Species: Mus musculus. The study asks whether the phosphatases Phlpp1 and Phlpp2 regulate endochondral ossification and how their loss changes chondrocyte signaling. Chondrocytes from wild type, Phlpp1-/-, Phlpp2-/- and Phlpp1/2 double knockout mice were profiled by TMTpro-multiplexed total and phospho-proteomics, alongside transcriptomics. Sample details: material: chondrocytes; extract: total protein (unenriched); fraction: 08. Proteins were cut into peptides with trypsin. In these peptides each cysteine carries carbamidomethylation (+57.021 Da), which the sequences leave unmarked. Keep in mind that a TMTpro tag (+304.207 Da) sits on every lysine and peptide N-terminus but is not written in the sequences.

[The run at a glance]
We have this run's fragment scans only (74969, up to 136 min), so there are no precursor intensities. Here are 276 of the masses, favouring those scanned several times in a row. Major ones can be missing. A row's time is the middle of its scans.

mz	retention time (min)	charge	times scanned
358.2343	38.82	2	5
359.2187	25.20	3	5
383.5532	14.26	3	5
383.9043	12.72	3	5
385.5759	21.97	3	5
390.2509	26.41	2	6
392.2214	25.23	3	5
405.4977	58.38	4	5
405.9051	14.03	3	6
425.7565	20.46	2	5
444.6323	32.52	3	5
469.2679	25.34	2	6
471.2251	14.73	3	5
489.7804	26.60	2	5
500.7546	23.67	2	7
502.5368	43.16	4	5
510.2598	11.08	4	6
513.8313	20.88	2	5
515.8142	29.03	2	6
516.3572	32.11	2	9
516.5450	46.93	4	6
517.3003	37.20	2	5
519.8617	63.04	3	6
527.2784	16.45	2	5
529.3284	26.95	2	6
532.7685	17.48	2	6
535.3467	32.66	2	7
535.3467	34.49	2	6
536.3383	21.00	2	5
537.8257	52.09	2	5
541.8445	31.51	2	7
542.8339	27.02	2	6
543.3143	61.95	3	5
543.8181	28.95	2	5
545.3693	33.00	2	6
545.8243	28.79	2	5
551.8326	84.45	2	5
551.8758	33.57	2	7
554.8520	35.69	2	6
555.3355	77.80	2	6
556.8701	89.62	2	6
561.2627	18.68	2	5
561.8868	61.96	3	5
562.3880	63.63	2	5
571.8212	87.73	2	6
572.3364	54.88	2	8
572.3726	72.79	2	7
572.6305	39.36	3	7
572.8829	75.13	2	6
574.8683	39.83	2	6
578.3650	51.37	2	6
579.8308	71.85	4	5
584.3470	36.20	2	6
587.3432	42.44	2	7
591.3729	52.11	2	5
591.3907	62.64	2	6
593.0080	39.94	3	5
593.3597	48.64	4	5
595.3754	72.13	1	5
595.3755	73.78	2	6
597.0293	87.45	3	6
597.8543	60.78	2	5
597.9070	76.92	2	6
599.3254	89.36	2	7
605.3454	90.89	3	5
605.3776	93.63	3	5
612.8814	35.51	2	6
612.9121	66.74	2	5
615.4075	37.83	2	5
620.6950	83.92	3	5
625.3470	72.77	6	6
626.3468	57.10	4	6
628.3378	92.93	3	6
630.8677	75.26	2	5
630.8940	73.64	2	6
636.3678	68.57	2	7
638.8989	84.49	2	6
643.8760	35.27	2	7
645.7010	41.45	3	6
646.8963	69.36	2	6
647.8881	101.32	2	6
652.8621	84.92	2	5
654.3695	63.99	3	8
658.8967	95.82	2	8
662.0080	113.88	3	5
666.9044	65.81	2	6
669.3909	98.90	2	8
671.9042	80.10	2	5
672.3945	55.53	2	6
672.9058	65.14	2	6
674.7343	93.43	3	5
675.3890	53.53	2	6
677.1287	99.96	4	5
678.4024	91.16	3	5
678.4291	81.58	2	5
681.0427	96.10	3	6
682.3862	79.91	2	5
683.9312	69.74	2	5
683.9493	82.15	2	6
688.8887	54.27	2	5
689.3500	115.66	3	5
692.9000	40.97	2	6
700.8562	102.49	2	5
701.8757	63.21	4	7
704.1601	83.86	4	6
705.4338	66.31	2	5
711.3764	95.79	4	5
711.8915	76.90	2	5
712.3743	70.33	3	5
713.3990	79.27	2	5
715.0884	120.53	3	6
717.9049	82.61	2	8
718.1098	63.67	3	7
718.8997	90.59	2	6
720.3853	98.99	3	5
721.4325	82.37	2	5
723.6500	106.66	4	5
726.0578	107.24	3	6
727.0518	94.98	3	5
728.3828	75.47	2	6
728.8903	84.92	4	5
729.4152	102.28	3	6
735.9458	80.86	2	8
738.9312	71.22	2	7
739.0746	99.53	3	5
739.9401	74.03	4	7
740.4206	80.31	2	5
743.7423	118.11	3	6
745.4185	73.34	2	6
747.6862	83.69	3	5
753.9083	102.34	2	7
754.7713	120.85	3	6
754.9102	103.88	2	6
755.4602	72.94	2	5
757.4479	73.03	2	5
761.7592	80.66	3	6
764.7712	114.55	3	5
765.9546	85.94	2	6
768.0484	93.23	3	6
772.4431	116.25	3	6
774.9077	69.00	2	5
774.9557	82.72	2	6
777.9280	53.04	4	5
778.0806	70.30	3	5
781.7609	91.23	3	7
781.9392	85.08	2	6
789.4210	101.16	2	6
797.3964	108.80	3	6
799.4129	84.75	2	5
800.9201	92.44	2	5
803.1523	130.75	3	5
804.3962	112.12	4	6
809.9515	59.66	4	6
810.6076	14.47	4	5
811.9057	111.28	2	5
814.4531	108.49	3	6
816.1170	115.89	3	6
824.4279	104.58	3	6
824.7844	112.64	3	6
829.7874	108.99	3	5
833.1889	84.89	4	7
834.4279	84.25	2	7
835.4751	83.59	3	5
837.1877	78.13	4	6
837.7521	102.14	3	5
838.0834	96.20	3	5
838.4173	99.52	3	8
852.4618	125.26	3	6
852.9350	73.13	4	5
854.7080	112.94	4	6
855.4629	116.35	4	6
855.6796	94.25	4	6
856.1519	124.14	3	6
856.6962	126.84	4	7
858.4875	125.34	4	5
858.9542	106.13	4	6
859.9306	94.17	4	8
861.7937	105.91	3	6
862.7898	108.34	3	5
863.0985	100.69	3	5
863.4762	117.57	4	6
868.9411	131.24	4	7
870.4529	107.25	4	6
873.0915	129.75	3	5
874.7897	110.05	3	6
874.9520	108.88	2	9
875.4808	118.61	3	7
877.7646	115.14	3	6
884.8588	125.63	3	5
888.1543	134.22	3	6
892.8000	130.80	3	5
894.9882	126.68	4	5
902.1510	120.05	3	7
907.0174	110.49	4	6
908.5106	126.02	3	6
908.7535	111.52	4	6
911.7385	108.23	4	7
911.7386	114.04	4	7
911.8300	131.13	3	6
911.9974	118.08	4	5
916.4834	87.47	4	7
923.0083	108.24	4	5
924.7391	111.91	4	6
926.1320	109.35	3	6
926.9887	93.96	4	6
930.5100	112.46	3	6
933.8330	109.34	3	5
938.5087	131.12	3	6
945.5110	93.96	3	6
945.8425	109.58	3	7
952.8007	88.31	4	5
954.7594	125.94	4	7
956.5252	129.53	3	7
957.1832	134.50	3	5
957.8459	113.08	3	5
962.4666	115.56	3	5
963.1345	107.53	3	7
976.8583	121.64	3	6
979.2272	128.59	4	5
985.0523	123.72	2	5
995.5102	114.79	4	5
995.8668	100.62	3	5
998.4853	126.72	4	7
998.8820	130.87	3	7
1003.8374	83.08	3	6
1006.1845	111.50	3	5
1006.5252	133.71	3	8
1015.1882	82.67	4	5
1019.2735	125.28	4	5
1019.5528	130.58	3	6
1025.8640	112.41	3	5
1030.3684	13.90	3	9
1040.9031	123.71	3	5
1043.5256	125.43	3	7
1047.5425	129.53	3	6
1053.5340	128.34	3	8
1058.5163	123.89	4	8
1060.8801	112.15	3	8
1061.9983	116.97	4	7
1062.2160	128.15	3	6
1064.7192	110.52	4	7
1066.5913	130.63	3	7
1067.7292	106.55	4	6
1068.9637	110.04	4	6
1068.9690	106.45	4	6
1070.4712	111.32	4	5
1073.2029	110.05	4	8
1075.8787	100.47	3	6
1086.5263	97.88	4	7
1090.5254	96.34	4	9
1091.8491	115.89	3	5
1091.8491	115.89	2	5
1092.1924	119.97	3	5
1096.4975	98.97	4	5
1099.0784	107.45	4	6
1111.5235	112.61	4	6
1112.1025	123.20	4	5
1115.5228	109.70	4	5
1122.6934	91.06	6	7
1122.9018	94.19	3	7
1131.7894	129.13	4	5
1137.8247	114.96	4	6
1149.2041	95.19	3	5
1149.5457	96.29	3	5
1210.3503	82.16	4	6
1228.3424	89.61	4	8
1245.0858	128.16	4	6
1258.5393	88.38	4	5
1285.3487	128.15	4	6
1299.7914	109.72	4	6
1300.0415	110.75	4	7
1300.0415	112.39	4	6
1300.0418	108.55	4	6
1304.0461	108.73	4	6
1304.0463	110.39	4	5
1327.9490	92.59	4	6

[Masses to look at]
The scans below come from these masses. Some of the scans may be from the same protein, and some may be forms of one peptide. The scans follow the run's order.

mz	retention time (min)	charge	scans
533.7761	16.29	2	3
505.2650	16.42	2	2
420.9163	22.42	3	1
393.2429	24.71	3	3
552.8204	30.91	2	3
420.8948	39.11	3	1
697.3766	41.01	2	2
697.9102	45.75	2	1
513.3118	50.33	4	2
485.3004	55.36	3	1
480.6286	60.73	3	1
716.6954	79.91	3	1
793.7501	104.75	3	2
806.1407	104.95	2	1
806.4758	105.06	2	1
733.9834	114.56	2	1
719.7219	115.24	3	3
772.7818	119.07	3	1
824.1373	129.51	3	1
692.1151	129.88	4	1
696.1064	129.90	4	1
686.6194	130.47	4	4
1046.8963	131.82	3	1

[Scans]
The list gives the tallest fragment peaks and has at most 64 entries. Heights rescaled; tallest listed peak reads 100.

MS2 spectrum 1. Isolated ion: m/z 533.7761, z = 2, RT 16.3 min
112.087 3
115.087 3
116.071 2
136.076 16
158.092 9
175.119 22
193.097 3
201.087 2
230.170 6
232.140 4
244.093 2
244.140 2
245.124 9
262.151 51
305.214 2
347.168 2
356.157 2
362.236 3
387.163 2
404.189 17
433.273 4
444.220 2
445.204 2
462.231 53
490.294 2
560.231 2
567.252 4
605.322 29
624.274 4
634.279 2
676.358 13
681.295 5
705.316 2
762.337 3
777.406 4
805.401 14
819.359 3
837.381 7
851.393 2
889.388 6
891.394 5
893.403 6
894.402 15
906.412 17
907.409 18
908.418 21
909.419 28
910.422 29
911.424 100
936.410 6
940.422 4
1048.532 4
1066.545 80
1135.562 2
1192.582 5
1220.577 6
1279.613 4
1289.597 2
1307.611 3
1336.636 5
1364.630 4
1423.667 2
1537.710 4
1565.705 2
Sequence: GAGDAESR
P(correct): 0.99
Protein: 14-3-3 protein sigma (Sfn, O70456)
Peak assignments: 112.087: imm R-NH3, 158.092: y1-NH3, 175.119: y1, 244.093: internal AGD, 244.140: y2-H2O, 245.124: y2-NH3, 262.151: y2, 305.214: intact tag, 362.236: b1, 433.273: b2, 444.220: y4-H2O, 445.204: y4-NH3, 462.231: y4, 490.294: b3, 560.231: y5-NH3, 605.322: b4, 634.279: y6, 676.358: b5, 705.316: y7, 777.406: a6, 805.401: b6, 1066.545: precursor

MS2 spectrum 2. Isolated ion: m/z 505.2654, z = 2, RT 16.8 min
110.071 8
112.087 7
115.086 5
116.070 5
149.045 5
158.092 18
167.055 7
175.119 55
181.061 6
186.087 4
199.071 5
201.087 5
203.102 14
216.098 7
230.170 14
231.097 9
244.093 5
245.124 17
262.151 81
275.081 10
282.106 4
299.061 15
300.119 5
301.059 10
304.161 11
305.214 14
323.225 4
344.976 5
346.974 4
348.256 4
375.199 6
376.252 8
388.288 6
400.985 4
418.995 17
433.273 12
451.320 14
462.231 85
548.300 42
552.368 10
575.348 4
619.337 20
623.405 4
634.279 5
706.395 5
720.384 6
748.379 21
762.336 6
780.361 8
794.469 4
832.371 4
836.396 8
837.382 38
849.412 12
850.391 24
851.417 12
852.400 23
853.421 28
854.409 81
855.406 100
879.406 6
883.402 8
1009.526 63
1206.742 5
Relative to scan 1, this peptide measures about 57.02 Da lighter. Recurring here: scan 1's y1, y2, y4 and y6. Shifted by that mass: scan 1's b2 to 376.252 (b1 here), b3 to 433.273 (b2 here), b4 to 548.300 (b3 here), b5 to 619.337 (b4 here), b6 to 748.379 (b5 here).
Sequence: AGDAESR
P(correct): 0.85
Protein: 14-3-3 protein sigma (Sfn, O70456) (or a close relative)
Peak assignments: 112.087: imm R-NH3, 158.092: y1-NH3, 175.119: y1, 244.093: internal GDA, 245.124: y2-NH3, 262.151: y2, 305.214: intact tag, 348.256: a1, 376.252: b1, 433.273: b2, 462.231: y4, 548.300: b3, 619.337: b4, 634.279: y6, 720.384: a5, 748.379: b5, 1009.526: precursor

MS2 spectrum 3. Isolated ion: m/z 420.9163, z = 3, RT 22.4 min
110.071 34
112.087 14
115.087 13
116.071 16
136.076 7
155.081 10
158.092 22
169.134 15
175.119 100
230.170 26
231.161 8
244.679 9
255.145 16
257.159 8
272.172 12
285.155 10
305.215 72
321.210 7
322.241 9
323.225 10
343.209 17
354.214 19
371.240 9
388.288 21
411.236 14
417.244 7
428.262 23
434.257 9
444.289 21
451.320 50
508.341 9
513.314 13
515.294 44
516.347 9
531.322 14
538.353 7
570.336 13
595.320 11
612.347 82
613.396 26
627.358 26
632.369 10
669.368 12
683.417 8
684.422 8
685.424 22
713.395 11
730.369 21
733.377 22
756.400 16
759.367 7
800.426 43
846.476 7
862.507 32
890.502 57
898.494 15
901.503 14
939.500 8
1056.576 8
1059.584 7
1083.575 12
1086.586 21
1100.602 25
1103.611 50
Sequence: RSTPSGPVR
P(correct): 0.99
Protein: RNA binding motif protein, X-linked-like-1 (Rbmxl1, Q91VM5)
Peak assignments: 112.087: imm R-NH3, 158.092: y1-NH3, 175.119: y1, 231.161: b1^2+, 257.159: y2-NH3, 305.215: intact tag, 354.214: y3-NH3, 371.240: y3, 411.236: y4-NH3, 417.244: b5^2+, 428.262: y4, 515.294: y5, 531.322: b2-NH3, 595.320: y6-NH3, 612.347: y6, 632.369: b3-NH3, 713.395: y7, 800.426: y8, 862.507: a6, 890.502: b6

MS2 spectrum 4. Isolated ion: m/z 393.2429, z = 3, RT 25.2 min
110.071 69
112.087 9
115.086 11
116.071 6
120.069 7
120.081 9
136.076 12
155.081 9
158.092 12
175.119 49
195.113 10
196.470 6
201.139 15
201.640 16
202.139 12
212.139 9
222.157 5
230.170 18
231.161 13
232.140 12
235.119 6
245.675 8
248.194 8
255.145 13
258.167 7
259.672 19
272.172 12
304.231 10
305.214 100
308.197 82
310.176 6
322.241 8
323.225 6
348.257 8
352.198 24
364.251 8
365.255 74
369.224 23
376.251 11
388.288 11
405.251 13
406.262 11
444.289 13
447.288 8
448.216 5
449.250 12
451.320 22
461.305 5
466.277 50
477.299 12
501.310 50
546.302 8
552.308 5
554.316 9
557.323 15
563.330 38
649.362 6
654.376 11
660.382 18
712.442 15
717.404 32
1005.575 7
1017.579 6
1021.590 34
Sequence: RGPPPPPR
P(correct): 0.99
Protein: RNA binding motif protein, X-linked-like-1 (Rbmxl1, Q91VM5) (or a close relative)
Peak assignments: 112.087: imm R-NH3, 155.081: internal GP, 158.092: y1-NH3, 175.119: y1, 195.113: internal PP, 231.161: b1^2+, 255.145: y2-NH3, 259.672: b2^2+, 272.172: y2, 305.214: intact tag, 308.197: b3^2+, 352.198: y3-NH3, 369.224: y3, 405.251: b5^2+, 449.250: y4-NH3, 466.277: y4, 501.310: b2-NH3, 546.302: y5-NH3, 563.330: y5, 660.382: y6, 712.442: b4, 717.404: y7

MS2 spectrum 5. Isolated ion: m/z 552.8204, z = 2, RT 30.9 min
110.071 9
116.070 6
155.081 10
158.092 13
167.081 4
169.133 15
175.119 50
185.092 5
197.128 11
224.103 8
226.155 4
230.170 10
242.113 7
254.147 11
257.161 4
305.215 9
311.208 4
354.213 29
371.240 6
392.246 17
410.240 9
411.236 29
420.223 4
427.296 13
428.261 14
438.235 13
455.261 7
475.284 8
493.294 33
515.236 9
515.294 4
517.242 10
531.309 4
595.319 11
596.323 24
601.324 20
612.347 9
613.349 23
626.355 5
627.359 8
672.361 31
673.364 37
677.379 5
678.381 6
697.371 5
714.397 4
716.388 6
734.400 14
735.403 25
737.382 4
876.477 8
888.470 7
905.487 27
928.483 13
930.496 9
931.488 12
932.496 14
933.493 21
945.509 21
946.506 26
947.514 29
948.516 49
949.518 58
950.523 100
Relative to scan 3, the neutral mass is about 156.10 Da lighter. Shared peaks include that scan's y1, y3, y4, y5 and y6. Shifted by that mass: scan 3's b6 to 734.400 (b5 here).
Sequence: STPSGPVR
P(correct): 0.99
Protein: RNA binding motif protein, X-linked-like-1 (Rbmxl1, Q91VM5)
Peak assignments: 158.092: y1-NH3, 175.119: y1, 224.103: internal PSG-H2O, 242.113: internal PSG, 257.161: y2-NH3, 305.215: intact tag, 354.213: y3-NH3, 371.240: y3, 392.246: b1, 411.236: y4-NH3, 428.261: y4, 438.235: internal PSGPV, 475.284: b2-H2O, 493.294: b2, 515.294: y5, 595.319: y6-NH3, 612.347: y6, 677.379: b4, 716.388: b5-H2O, 734.400: b5

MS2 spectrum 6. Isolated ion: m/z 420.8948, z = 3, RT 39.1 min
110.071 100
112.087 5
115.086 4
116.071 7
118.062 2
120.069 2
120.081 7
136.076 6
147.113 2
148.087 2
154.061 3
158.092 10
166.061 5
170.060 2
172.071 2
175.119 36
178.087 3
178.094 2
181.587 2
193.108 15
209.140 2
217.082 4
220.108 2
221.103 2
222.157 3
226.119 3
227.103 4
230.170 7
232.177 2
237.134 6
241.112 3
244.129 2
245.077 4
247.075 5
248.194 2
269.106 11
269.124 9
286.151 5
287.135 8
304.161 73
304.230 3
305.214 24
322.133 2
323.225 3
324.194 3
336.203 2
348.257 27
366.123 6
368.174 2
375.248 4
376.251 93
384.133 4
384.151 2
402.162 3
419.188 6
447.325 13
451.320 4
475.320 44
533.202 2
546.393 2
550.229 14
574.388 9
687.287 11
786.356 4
Sequence: AVVHMDER
P(correct): 0.99
Protein: ATP-dependent DNA/RNA helicase DHX36 (Dhx36, Q8VHK9)
Peak assignments: 110.071: imm H, 112.087: imm R-NH3, 158.092: y1-NH3, 175.119: y1, 209.140: internal VH-CO, 217.082: internal DE-CO, 237.134: internal VH, 241.112: internal HM-CO, 245.077: internal DE, 247.075: internal MD, 269.106: internal HM, 286.151: y2-H2O, 287.135: y2-NH3, 304.161: y2, 305.214: intact tag, 336.203: internal VVH, 348.257: a1, 368.174: internal VHM, 376.251: b1, 384.133: internal HMD, 402.162: y3-NH3, 419.188: y3, 447.325: a2, 475.320: b2, 533.202: y4-NH3, 546.393: a3, 550.229: y4, 574.388: b3, 687.287: y5, 786.356: y6

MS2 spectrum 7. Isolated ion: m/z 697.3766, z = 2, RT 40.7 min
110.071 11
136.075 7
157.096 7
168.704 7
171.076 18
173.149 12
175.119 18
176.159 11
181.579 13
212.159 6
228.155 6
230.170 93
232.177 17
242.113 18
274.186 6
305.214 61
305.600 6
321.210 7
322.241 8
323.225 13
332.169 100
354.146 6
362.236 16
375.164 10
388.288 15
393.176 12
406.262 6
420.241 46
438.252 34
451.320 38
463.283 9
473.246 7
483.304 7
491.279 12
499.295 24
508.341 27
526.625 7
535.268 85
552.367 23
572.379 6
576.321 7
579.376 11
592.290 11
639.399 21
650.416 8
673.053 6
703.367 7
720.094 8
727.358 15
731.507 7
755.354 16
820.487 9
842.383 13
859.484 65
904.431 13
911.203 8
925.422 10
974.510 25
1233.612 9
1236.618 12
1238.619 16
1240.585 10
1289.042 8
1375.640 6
Sequence: DDGYSTK
P(correct): 0.99
Protein: RNA binding motif protein, X-linked-like-1 (Rbmxl1, Q91VM5) (or a close relative)
Peak assignments: 136.075: imm Y, 305.214: intact tag, 420.241: b1, 451.320: y1, 535.268: b2, 552.367: y2, 592.290: b3, 639.399: y3, 727.358: a4, 755.354: b4, 842.383: b5, 859.484: y5, 925.422: b6-H2O, 974.510: y6

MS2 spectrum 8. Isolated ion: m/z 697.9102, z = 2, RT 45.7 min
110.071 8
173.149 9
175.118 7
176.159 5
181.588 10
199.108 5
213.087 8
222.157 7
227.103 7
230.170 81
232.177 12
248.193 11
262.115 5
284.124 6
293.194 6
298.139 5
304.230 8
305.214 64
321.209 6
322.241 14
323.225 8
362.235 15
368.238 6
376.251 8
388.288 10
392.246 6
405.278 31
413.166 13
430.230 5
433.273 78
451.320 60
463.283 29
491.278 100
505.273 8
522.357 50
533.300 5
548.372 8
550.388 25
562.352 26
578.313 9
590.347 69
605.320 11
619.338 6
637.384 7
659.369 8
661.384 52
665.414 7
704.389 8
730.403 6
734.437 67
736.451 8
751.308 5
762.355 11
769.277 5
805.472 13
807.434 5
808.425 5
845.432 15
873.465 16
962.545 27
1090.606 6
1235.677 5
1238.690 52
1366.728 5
Sequence: QPEADVK
P(correct): 0.60
Protein: E3 ubiquitin-protein ligase listerin (Ltn1, Q6A009), if the peptide is right
Peak assignments: 298.139: internal PEA, 305.214: intact tag, 405.278: a1, 413.166: internal PEAD, 433.273: b1, 451.320: y1, 550.388: y2, 659.369: b3, 665.414: y3, 730.403: b4, 736.451: y4, 845.432: b5, 962.545: y6

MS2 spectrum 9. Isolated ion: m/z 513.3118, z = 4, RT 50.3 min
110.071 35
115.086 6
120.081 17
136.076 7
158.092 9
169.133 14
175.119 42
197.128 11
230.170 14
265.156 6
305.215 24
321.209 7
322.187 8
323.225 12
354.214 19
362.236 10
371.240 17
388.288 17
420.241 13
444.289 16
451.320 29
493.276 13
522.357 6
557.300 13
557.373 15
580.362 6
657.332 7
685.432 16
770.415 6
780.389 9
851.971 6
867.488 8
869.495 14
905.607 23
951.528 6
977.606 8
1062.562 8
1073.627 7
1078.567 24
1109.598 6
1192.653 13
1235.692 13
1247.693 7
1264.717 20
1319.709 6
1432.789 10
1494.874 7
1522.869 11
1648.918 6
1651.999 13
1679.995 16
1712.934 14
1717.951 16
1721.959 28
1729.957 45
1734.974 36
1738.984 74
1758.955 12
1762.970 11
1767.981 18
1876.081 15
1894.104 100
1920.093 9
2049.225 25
Sequence: RLQIEESSKPVR
P(correct): 0.90
Protein: General transcription factor IIF subunit 2 (Gtf2f2, Q8R0A0)
Peak assignments: 158.092: y1-NH3, 175.119: y1, 305.215: intact tag, 354.214: y3-NH3, 371.240: y3, 557.373: b2-NH3, 685.432: b3-NH3, 977.606: y6, 1073.627: b6, 1235.692: y8, 1247.693: b8, 1651.999: a9, 1679.995: b9

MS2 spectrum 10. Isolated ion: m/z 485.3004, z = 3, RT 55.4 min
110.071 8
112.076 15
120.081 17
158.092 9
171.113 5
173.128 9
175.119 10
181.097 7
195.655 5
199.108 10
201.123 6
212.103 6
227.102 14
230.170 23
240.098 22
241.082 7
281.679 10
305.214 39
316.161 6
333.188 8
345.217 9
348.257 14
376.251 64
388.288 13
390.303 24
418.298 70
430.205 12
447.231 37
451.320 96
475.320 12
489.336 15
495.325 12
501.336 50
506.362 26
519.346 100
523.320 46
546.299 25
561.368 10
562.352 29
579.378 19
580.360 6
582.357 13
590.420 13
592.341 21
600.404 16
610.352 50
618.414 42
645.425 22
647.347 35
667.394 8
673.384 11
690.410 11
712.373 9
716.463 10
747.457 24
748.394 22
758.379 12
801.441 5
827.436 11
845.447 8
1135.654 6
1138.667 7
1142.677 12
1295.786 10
Sequence: ITVEQQK
P(correct): 0.99
Protein: Ras-related protein Rab-8A (Rab8a, P55258)
Peak assignments: 281.679: y2-NH3^2+, 305.214: intact tag, 390.303: a1, 418.298: b1, 451.320: y1, 501.336: b2-H2O, 519.346: b2, 561.368: y2-H2O, 562.352: y2-NH3, 579.378: y2, 590.420: a3, 600.404: b3-H2O, 618.414: b3, 690.410: y3-NH3, 747.457: b4

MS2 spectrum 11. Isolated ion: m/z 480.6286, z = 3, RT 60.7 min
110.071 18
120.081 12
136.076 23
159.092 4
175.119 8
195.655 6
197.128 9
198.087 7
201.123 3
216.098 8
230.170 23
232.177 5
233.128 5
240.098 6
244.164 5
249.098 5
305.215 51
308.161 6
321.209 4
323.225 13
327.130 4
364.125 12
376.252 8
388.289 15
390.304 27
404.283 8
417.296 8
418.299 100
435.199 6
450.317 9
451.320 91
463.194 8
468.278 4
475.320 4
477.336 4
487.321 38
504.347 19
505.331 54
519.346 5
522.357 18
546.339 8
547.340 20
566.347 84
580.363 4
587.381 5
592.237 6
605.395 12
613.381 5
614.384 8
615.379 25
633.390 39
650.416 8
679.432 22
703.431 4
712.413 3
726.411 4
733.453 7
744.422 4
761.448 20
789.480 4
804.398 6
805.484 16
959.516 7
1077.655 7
Sequence: LSQQLDK
P(correct): 0.98
Protein: General transcription factor IIF subunit 2 (Gtf2f2, Q8R0A0)
Peak assignments: 198.087: internal SQ-H2O, 216.098: internal SQ, 305.215: intact tag, 390.304: a1, 418.299: b1, 451.320: y1, 468.278: y5^2+, 477.336: a2, 487.321: b2-H2O, 505.331: b2, 566.347: y2, 605.395: a3, 615.379: b3-H2O, 633.390: b3, 679.432: y3, 733.453: a4, 744.422: b4-NH3, 761.448: b4, 789.480: y4-H2O

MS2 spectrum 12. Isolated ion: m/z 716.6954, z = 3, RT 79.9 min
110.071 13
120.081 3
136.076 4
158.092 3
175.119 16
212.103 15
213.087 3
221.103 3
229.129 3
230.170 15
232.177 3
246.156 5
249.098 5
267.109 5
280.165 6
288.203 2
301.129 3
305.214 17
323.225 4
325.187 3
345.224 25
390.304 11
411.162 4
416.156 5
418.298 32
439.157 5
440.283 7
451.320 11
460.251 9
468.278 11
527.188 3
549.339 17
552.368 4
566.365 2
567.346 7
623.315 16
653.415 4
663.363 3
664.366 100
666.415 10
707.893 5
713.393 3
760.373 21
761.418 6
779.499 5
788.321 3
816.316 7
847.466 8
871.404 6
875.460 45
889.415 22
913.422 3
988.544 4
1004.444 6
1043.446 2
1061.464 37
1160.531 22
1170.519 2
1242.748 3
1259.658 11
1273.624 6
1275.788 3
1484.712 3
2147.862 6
Sequence: IMDPNIVGN[+0.9840]EHYDVAR
P(correct): 0.99
Protein: ATP synthase F(1) complex catalytic subunit beta, mitochondrial (Atp5f1b, P56480)
Peak assignments: 110.071: imm H, 136.076: imm Y, 158.092: y1-NH3, 175.119: y1, 212.103: internal PN, 213.087: internal DP, 229.129: y2-NH3, 246.156: y2, 249.098: internal EH-H2O, 267.109: internal EH, 301.129: internal HY, 305.214: intact tag, 325.187: internal PNI, 345.224: y3, 390.304: a1, 416.156: internal HYD, 418.298: b1, 439.157: internal GN[+0.9840]EH, 460.251: y4, 549.339: b2, 623.315: y5, 664.366: b3, 760.373: y6, 761.418: b4, 847.466: a5, 871.404: y7-H2O, 875.460: b5, 889.415: y7, 988.544: b6, 1004.444: y8, 1043.446: y9-H2O, 1061.464: y9, 1160.531: y10, 1259.658: b9, 1273.624: y11, 1484.712: y13

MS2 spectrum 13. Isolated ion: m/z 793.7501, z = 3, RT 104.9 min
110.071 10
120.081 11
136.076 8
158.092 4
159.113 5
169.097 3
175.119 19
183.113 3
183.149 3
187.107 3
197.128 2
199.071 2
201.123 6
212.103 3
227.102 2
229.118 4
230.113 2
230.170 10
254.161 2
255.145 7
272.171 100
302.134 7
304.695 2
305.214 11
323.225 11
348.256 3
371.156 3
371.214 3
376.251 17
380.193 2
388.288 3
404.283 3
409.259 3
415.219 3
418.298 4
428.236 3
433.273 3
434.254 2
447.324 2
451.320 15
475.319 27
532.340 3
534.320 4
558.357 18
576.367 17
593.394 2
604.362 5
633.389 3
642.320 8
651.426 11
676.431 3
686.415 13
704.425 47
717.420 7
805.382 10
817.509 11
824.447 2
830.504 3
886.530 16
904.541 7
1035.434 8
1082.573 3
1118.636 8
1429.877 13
Sequence: AVTQISVDLIDDYPASDPR
P(correct): 0.99
Protein: Nuclear pore complex protein Nup133 (Nup133, Q8R0G9)
Peak assignments: 136.076: imm Y, 158.092: y1-NH3, 159.113: internal SV-CO, 169.097: internal PA, 175.119: y1, 183.113: internal VT-H2O, 187.107: internal SV, 201.123: internal VT, 212.103: internal TQ-H2O, 229.118: internal DL, 230.113: internal TQ, 254.161: y2-H2O, 255.145: y2-NH3, 272.171: y2, 302.134: internal SVD, 305.214: intact tag, 348.256: a1, 371.156: internal PASD, 376.251: b1, 415.219: internal ISVD, 447.324: a2, 475.319: b2, 558.357: b3-H2O, 576.367: b3, 642.320: y6, 676.431: a4, 686.415: b4-H2O, 704.425: b4, 805.382: y7, 817.509: b5, 886.530: b6-H2O, 904.541: b6, 1035.434: y9, 1118.636: b8

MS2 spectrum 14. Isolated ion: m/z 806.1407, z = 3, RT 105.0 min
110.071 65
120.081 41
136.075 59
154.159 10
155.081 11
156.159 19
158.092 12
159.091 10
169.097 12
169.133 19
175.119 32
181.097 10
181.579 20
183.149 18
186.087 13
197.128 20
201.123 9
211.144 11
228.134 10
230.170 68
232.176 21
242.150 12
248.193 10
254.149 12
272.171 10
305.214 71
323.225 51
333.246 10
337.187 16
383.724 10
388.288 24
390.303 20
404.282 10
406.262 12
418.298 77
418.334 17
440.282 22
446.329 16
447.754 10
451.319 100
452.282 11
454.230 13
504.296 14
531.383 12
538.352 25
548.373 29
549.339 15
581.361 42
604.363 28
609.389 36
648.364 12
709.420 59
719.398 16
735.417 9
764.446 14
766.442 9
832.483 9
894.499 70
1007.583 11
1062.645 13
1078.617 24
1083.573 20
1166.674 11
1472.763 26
Sequence: IYQGQLAYLPVGTVASK
P(correct): 0.99
Protein: Sphingosine kinase 1 (Sphk1, Q8CI15)
Peak assignments: 136.075: imm Y, 254.149: internal PVG, 305.214: intact tag, 390.303: a1, 418.298: b1, 451.319: y1, 538.352: y2, 581.361: b2, 609.389: y3, 709.420: b3, 766.442: b4, 894.499: b5, 1007.583: b6, 1062.645: y8, 1078.617: b7

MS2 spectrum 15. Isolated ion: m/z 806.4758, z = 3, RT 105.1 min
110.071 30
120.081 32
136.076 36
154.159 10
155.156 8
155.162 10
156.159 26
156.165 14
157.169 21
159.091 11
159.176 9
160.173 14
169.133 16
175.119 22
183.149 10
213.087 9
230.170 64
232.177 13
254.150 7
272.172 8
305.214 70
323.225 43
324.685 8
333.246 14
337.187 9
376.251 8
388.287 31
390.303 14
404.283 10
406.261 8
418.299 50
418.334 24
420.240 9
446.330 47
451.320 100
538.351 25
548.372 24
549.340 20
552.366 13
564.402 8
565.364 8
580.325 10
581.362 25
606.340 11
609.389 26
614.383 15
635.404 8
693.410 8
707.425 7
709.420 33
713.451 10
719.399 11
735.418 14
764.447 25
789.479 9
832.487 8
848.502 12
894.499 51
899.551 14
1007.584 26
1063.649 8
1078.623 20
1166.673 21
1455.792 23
Sequence: IYQGQLAYLPVGTVASK via the M+1 peak
P(correct): 0.99
Protein: Sphingosine kinase 1 (Sphk1, Q8CI15)
Peak assignments: 136.076: imm Y, 254.150: internal PVG, 305.214: intact tag, 390.303: a1, 418.299: b1, 451.320: y1, 538.351: y2, 581.362: b2, 609.389: y3, 709.420: b3, 894.499: b5, 1007.584: b6, 1078.623: b7

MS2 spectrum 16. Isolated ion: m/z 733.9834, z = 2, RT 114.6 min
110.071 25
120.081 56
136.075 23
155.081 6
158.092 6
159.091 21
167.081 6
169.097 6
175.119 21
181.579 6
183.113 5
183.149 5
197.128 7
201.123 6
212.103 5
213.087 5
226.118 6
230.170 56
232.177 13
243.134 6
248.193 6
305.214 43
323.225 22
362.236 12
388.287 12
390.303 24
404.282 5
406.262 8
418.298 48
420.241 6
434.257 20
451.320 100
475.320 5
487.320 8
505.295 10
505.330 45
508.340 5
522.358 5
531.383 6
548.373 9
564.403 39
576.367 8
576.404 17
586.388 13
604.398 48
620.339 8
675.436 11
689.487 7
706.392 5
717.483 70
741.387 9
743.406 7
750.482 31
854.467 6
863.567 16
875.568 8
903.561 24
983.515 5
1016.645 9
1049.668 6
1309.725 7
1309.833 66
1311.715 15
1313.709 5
Sequence: LSVLWLK
P(correct): 0.99
Protein: E3 ubiquitin-protein ligase listerin (Ltn1, Q6A009)
Peak assignments: 159.091: imm W, 305.214: intact tag, 390.303: a1, 418.298: b1, 451.320: y1, 487.320: b2-H2O, 505.330: b2, 564.403: y2, 576.404: a3, 586.388: b3-H2O, 604.398: b3, 689.487: a4, 717.483: b4, 750.482: y3, 863.567: y4, 875.568: a5, 903.561: b5, 1016.645: b6, 1049.668: y6

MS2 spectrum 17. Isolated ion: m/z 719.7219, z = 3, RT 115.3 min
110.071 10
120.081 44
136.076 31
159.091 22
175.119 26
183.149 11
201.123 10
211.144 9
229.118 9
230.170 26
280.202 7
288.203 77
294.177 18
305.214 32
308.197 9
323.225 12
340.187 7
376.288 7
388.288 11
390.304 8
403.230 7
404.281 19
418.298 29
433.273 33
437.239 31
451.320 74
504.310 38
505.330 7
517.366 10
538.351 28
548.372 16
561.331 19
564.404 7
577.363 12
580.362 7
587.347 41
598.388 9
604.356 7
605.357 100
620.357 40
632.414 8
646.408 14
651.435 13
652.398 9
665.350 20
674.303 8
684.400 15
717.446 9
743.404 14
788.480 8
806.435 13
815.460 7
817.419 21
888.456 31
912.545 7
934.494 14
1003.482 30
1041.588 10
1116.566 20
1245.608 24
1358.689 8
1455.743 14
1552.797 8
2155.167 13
Sequence: QATPPIELDAVWEDIR
P(correct): 0.99
Protein: Pre-mRNA-processing factor 40 homolog A (Prpf40a, Q9R1C7)
Peak assignments: 159.091: imm W, 175.119: y1, 183.149: internal PI-CO, 201.123: internal LD-CO, 211.144: internal PI, 229.118: internal LD, 288.203: y2, 305.214: intact tag, 308.197: internal PPI, 340.187: internal PIE, 403.230: y3, 433.273: b1, 437.239: internal PPIE, 504.310: b2, 577.363: a3, 587.347: b3-H2O, 605.357: b3, 665.350: internal PPIELD, 684.400: b4-H2O, 817.419: y6, 888.456: y7, 912.545: b6, 1003.482: y8, 1041.588: b7, 1116.566: y9, 1245.608: y10, 1358.689: y11, 1455.743: y12, 1552.797: y13
Likely co-fragmented peptide: SLDWQMDVDLLSK, 3+, precursor 720.06. Ions: 451.320: y1, 505.330: b2, 538.351: y2, 620.357: b3, 651.435: y3, 806.435: b4, 934.494: b5

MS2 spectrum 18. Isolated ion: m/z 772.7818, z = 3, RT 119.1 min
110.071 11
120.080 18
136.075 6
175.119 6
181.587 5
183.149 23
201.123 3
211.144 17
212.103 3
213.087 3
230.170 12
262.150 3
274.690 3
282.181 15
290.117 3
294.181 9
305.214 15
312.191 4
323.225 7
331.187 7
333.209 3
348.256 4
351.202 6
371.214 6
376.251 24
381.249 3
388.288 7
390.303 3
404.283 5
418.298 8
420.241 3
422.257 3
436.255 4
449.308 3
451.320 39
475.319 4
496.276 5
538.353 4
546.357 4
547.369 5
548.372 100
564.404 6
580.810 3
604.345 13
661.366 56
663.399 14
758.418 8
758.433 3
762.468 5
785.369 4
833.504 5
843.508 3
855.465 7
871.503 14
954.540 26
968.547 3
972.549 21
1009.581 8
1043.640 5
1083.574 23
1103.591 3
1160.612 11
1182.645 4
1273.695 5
Sequence: APMGPLTMGLPLAVDPK
P(correct): 0.99
Protein: Nuclear receptor corepressor 2 (Ncor2, Q9WU42)
Peak assignments: 183.149: internal PL-CO, 211.144: internal PL, 213.087: internal DP, 274.690: y2^2+, 282.181: internal PLA, 290.117: internal TMG, 294.181: internal PLT-H2O, 305.214: intact tag, 312.191: internal PLT, 348.256: a1, 376.251: b1, 381.249: internal GLPL, 451.320: y1, 496.276: internal PLAVD, 548.372: y2, 604.345: b3, 661.366: b4, 663.399: y3, 758.418: b5, 762.468: y4, 833.504: y5, 843.508: a6, 871.503: b6, 954.540: b7-H2O, 972.549: b7, 1043.640: y7, 1103.591: b8, 1160.612: b9, 1273.695: b10

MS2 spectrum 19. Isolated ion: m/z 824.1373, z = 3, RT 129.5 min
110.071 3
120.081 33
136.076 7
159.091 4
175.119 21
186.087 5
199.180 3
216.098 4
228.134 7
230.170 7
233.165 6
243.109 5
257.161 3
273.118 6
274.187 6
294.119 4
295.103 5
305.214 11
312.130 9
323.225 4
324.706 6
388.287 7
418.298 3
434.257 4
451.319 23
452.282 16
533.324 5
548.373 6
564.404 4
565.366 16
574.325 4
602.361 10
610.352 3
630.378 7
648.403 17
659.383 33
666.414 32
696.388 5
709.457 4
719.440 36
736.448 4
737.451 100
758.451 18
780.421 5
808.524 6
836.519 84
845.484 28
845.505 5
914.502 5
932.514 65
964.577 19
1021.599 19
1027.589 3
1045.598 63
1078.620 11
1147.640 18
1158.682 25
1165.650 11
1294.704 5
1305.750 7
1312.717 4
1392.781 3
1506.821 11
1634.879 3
Sequence: FLTAVQGGSFILSSVGSQLVR
P(correct): 0.99
Protein: Nuclear pore complex protein Nup133 (Nup133, Q8R0G9)
Peak assignments: 120.081: imm F, 175.119: y1, 186.087: internal QG, 216.098: internal SQ, 228.134: internal VQ, 243.109: internal QGG, 257.161: y2-NH3, 273.118: internal GSQ, 274.187: y2, 305.214: intact tag, 452.282: b1, 565.366: b2, 602.361: y5, 648.403: b3-H2O, 659.383: y6, 666.414: b3, 709.457: a4, 719.440: b4-H2O, 737.451: b4, 758.451: y7, 808.524: a5, 836.519: b5, 845.484: y8, 914.502: y9-H2O, 932.514: y9, 964.577: b6, 1021.599: b7, 1027.589: y10-H2O, 1045.598: y10, 1078.620: b8, 1147.640: b9-H2O, 1158.682: y11, 1165.650: b9, 1294.704: b10-H2O, 1305.750: y12, 1312.717: b10, 1392.781: y13, 1506.821: y15, 1634.879: y16

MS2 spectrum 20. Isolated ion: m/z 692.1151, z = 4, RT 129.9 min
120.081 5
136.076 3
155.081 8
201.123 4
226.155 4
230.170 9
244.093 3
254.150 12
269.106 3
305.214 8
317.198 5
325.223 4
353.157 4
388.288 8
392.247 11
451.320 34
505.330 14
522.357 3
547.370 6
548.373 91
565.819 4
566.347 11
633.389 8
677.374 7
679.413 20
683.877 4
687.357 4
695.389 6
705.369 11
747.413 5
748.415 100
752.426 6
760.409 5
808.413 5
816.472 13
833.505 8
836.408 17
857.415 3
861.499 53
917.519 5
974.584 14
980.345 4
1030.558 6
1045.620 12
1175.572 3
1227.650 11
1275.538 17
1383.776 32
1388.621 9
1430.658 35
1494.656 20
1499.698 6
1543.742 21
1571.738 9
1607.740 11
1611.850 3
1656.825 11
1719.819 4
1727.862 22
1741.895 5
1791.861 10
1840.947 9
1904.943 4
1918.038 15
Sequence: SLQDIIAILGM[+15.9949]DELSEEDK, carrying a sodium ion in place of a proton (+21.982 Da) at an undetermined site
P(correct): 0.90
Protein: ATP synthase F(1) complex catalytic subunit beta, mitochondrial (Atp5f1b, P56480)
Peak assignments: 305.214: intact tag, 392.247: b1, 451.320: y1, 505.330: b2, 566.347: y2, 633.389: b3, 677.374: y3-H2O, 695.389: y3, 748.415: b4, 833.505: a5, 861.499: b5, 974.584: b6, 1045.620: b7, 1175.572: y7, 1430.658: y10-CH4SO, 1494.656: y10, 1543.742: y11-CH4SO, 1607.740: y11, 1656.825: y12-CH4SO, 1727.862: y13-CH4SO, 1741.895: b13, 1791.861: y13, 1840.947: y14-CH4SO, 1904.943: y14

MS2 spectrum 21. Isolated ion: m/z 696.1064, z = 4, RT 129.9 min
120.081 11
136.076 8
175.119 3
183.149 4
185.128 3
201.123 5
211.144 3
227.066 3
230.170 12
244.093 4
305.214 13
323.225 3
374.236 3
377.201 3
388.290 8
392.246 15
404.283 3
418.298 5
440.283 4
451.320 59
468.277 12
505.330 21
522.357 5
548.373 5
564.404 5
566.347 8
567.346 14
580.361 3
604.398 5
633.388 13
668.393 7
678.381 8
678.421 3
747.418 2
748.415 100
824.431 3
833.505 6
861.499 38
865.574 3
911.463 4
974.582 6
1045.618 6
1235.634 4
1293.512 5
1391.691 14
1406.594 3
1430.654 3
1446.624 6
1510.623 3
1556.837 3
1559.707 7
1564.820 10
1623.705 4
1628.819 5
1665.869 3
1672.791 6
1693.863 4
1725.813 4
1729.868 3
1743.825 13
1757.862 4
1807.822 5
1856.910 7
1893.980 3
Relative to scan 20, the neutral mass is about 15.97 Da heavier. Recurring here: scan 20's b2, b3, b4, b5, b6, b7, y1 and y2. Shifted by that mass: that scan's b13 to 1757.862, y10 to 1510.623, y11 to 1623.705, y13 to 1807.822.
Sequence: SLQDIIAILGM[+15.9949]DELSEEDK, carrying a calcium ion in place of two protons (+37.947 Da) at an undetermined site
P(correct): 0.90
Protein: ATP synthase F(1) complex catalytic subunit beta, mitochondrial (Atp5f1b, P56480)
Peak assignments: 185.128: internal IA, 201.123: internal LS, 244.093: internal QD, 305.214: intact tag, 392.246: b1, 451.320: y1, 505.330: b2, 566.347: y2, 633.388: b3, 748.415: b4, 824.431: y4, 833.505: a5, 861.499: b5, 911.463: y5, 974.582: b6, 1045.618: b7, 1446.624: y10-CH4SO, 1510.623: y10, 1559.707: y11-CH4SO, 1623.705: y11, 1672.791: y12-CH4SO, 1693.863: b13-CH4SO, 1729.868: a13, 1743.825: y13-CH4SO, 1757.862: b13, 1807.822: y13, 1856.910: y14-CH4SO, 1893.980: b15-CH4SO

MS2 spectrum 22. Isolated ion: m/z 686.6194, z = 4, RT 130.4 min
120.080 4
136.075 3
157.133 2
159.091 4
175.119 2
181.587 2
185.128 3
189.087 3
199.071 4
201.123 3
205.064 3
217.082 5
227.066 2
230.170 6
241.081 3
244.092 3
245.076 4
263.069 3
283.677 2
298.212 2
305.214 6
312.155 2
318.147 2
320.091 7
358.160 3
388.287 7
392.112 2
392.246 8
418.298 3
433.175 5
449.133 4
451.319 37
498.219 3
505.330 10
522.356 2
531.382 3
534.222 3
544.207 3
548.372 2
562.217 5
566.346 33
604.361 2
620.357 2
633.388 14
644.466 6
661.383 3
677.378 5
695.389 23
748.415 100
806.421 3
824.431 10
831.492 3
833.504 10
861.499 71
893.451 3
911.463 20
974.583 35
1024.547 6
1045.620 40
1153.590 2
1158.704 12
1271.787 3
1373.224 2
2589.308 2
Against scan 20, the neutral mass is about 21.98 Da lighter. Recurring here: scan 20's b3, b4, b5, b6, b7, y1, y2 and y3. Shifted by that mass: that scan's y7 to 1153.590.
Sequence: SLQDIIAILGM[+15.9949]DELSEEDK
P(correct): 0.99
Protein: ATP synthase F(1) complex catalytic subunit beta, mitochondrial (Atp5f1b, P56480)
Peak assignments: 157.133: internal IA-CO, 185.128: internal IA, 189.087: internal SE-CO, 199.071: internal SE-H2O, 201.123: internal LS, 205.064: internal GM[+15.9949], 217.082: internal SE, 227.066: internal DE-H2O, 244.092: internal QD, 245.076: internal DE, 263.069: internal M[+15.9949]D, 283.677: y2^2+, 298.212: internal IIA, 305.214: intact tag, 318.147: internal LGM[+15.9949], 320.091: internal GM[+15.9949]D, 358.160: internal DEL, 392.112: internal M[+15.9949]DE, 392.246: b1, 433.175: internal LGM[+15.9949]D, 449.133: internal GM[+15.9949]DE, 451.319: y1, 505.330: b2, 566.346: y2, 633.388: b3, 677.378: y3-H2O, 695.389: y3, 748.415: b4, 806.421: y4-H2O, 824.431: y4, 833.504: a5, 861.499: b5, 893.451: y5-H2O, 911.463: y5, 974.583: b6, 1024.547: y6, 1045.620: b7, 1153.590: y7, 1158.704: b8, 1271.787: b9

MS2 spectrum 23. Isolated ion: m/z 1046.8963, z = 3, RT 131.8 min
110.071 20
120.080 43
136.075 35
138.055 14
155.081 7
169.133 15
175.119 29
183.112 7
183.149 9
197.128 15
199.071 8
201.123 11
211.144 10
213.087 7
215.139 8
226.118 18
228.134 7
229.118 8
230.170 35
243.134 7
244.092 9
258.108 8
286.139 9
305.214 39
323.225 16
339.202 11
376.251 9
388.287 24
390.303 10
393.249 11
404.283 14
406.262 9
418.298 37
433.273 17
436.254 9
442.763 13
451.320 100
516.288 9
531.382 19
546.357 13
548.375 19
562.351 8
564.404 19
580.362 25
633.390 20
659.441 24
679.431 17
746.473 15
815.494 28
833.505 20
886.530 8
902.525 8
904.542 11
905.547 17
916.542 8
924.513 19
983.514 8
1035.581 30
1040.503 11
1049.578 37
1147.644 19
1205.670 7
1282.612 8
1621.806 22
Sequence: QLSLSAMPVLTAPQLISLYICDENR via the M+2 peak
P(correct): 0.90
Protein: Nuclear pore complex protein Nup133 (Nup133, Q8R0G9)
Peak assignments: 136.075: imm Y, 175.119: y1, 305.214: intact tag, 339.202: internal PQL, 433.273: b1, 546.357: b2, 633.390: b3, 746.473: b4, 815.494: b5-H2O, 833.505: b5, 886.530: b6-H2O, 904.542: b6, 905.547: b6 M+1, 1035.581: b7, 1282.612: y10

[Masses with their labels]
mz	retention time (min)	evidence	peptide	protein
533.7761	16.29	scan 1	GAGDAESR	Sfn
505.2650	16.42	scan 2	AGDAESR	Sfn (or a close relative)
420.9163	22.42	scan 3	RSTPSGPVR	Rbmxl1
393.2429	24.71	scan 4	RGPPPPPR	Rbmxl1 (or a close relative)
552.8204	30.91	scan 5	STPSGPVR	Rbmxl1
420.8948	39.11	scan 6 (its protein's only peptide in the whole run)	AVVHMDER	Dhx36 (rests on one peptide)
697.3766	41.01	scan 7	DDGYSTK	Rbmxl1 (or a close relative)
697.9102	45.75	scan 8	QPEADVK (uncertain)	Ltn1, if the peptide is right
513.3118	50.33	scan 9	RLQIEESSKPVR	Gtf2f2
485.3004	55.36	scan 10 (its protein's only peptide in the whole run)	ITVEQQK	Rab8a (rests on one peptide)
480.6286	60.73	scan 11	LSQQLDK	Gtf2f2
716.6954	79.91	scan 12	IMDPNIVGN[+0.9840]EHYDVAR	Atp5f1b
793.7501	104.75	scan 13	AVTQISVDLIDDYPASDPR	Nup133
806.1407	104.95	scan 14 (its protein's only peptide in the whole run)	IYQGQLAYLPVGTVASK	Sphk1 (rests on one peptide)
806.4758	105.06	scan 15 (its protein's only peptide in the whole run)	IYQGQLAYLPVGTVASK via the M+1 peak	Sphk1 (rests on one peptide)
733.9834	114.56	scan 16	LSVLWLK	Ltn1
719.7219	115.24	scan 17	QATPPIELDAVWEDIR	Prpf40a
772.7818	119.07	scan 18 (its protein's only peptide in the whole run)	APMGPLTMGLPLAVDPK	Ncor2 (rests on one peptide)
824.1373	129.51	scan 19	FLTAVQGGSFILSSVGSQLVR	Nup133
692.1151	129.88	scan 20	SLQDIIAILGM[+15.9949]DELSEEDK and a sodium ion in place of a proton (+21.982 Da), position not fixed by the fragments	Atp5f1b
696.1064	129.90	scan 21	SLQDIIAILGM[+15.9949]DELSEEDK and a calcium ion in place of two protons (+37.947 Da), position not fixed by the fragments	Atp5f1b
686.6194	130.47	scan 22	SLQDIIAILGM[+15.9949]DELSEEDK	Atp5f1b
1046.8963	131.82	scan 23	QLSLSAMPVLTAPQLISLYICDENR via the M+2 peak	Nup133

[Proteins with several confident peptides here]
- Scans 1 and 2: 2 peptides of 14-3-3 protein sigma (Sfn, O70456). These scans cover residues 110-117 of its 248 residues. 1 of the peptides could also come from a close relative.
- Scans 3, 4, 5 and 7: 4 peptides of RNA binding motif protein, X-linked-like-1 (Rbmxl1, Q91VM5). These scans cover residues 94-101, 161-169 and 208-214 of its 388 residues. 2 of the peptides could also come from a close relative.
- Scans 9 and 11: 2 peptides of General transcription factor IIF subunit 2 (Gtf2f2, Q8R0A0). These scans cover residues 129-147 of its 249 residues.
- Scans 12, 20, 21 and 22: 2 peptides of ATP synthase F(1) complex catalytic subunit beta, mitochondrial (Atp5f1b, P56480). These scans cover residues 407-422 and 433-451 of its 529 residues.
- Scans 13, 19 and 23: 3 peptides of Nuclear pore complex protein Nup133 (Nup133, Q8R0G9). These scans cover residues 210-230, 559-577 and 1016-1040 of its 1155 residues.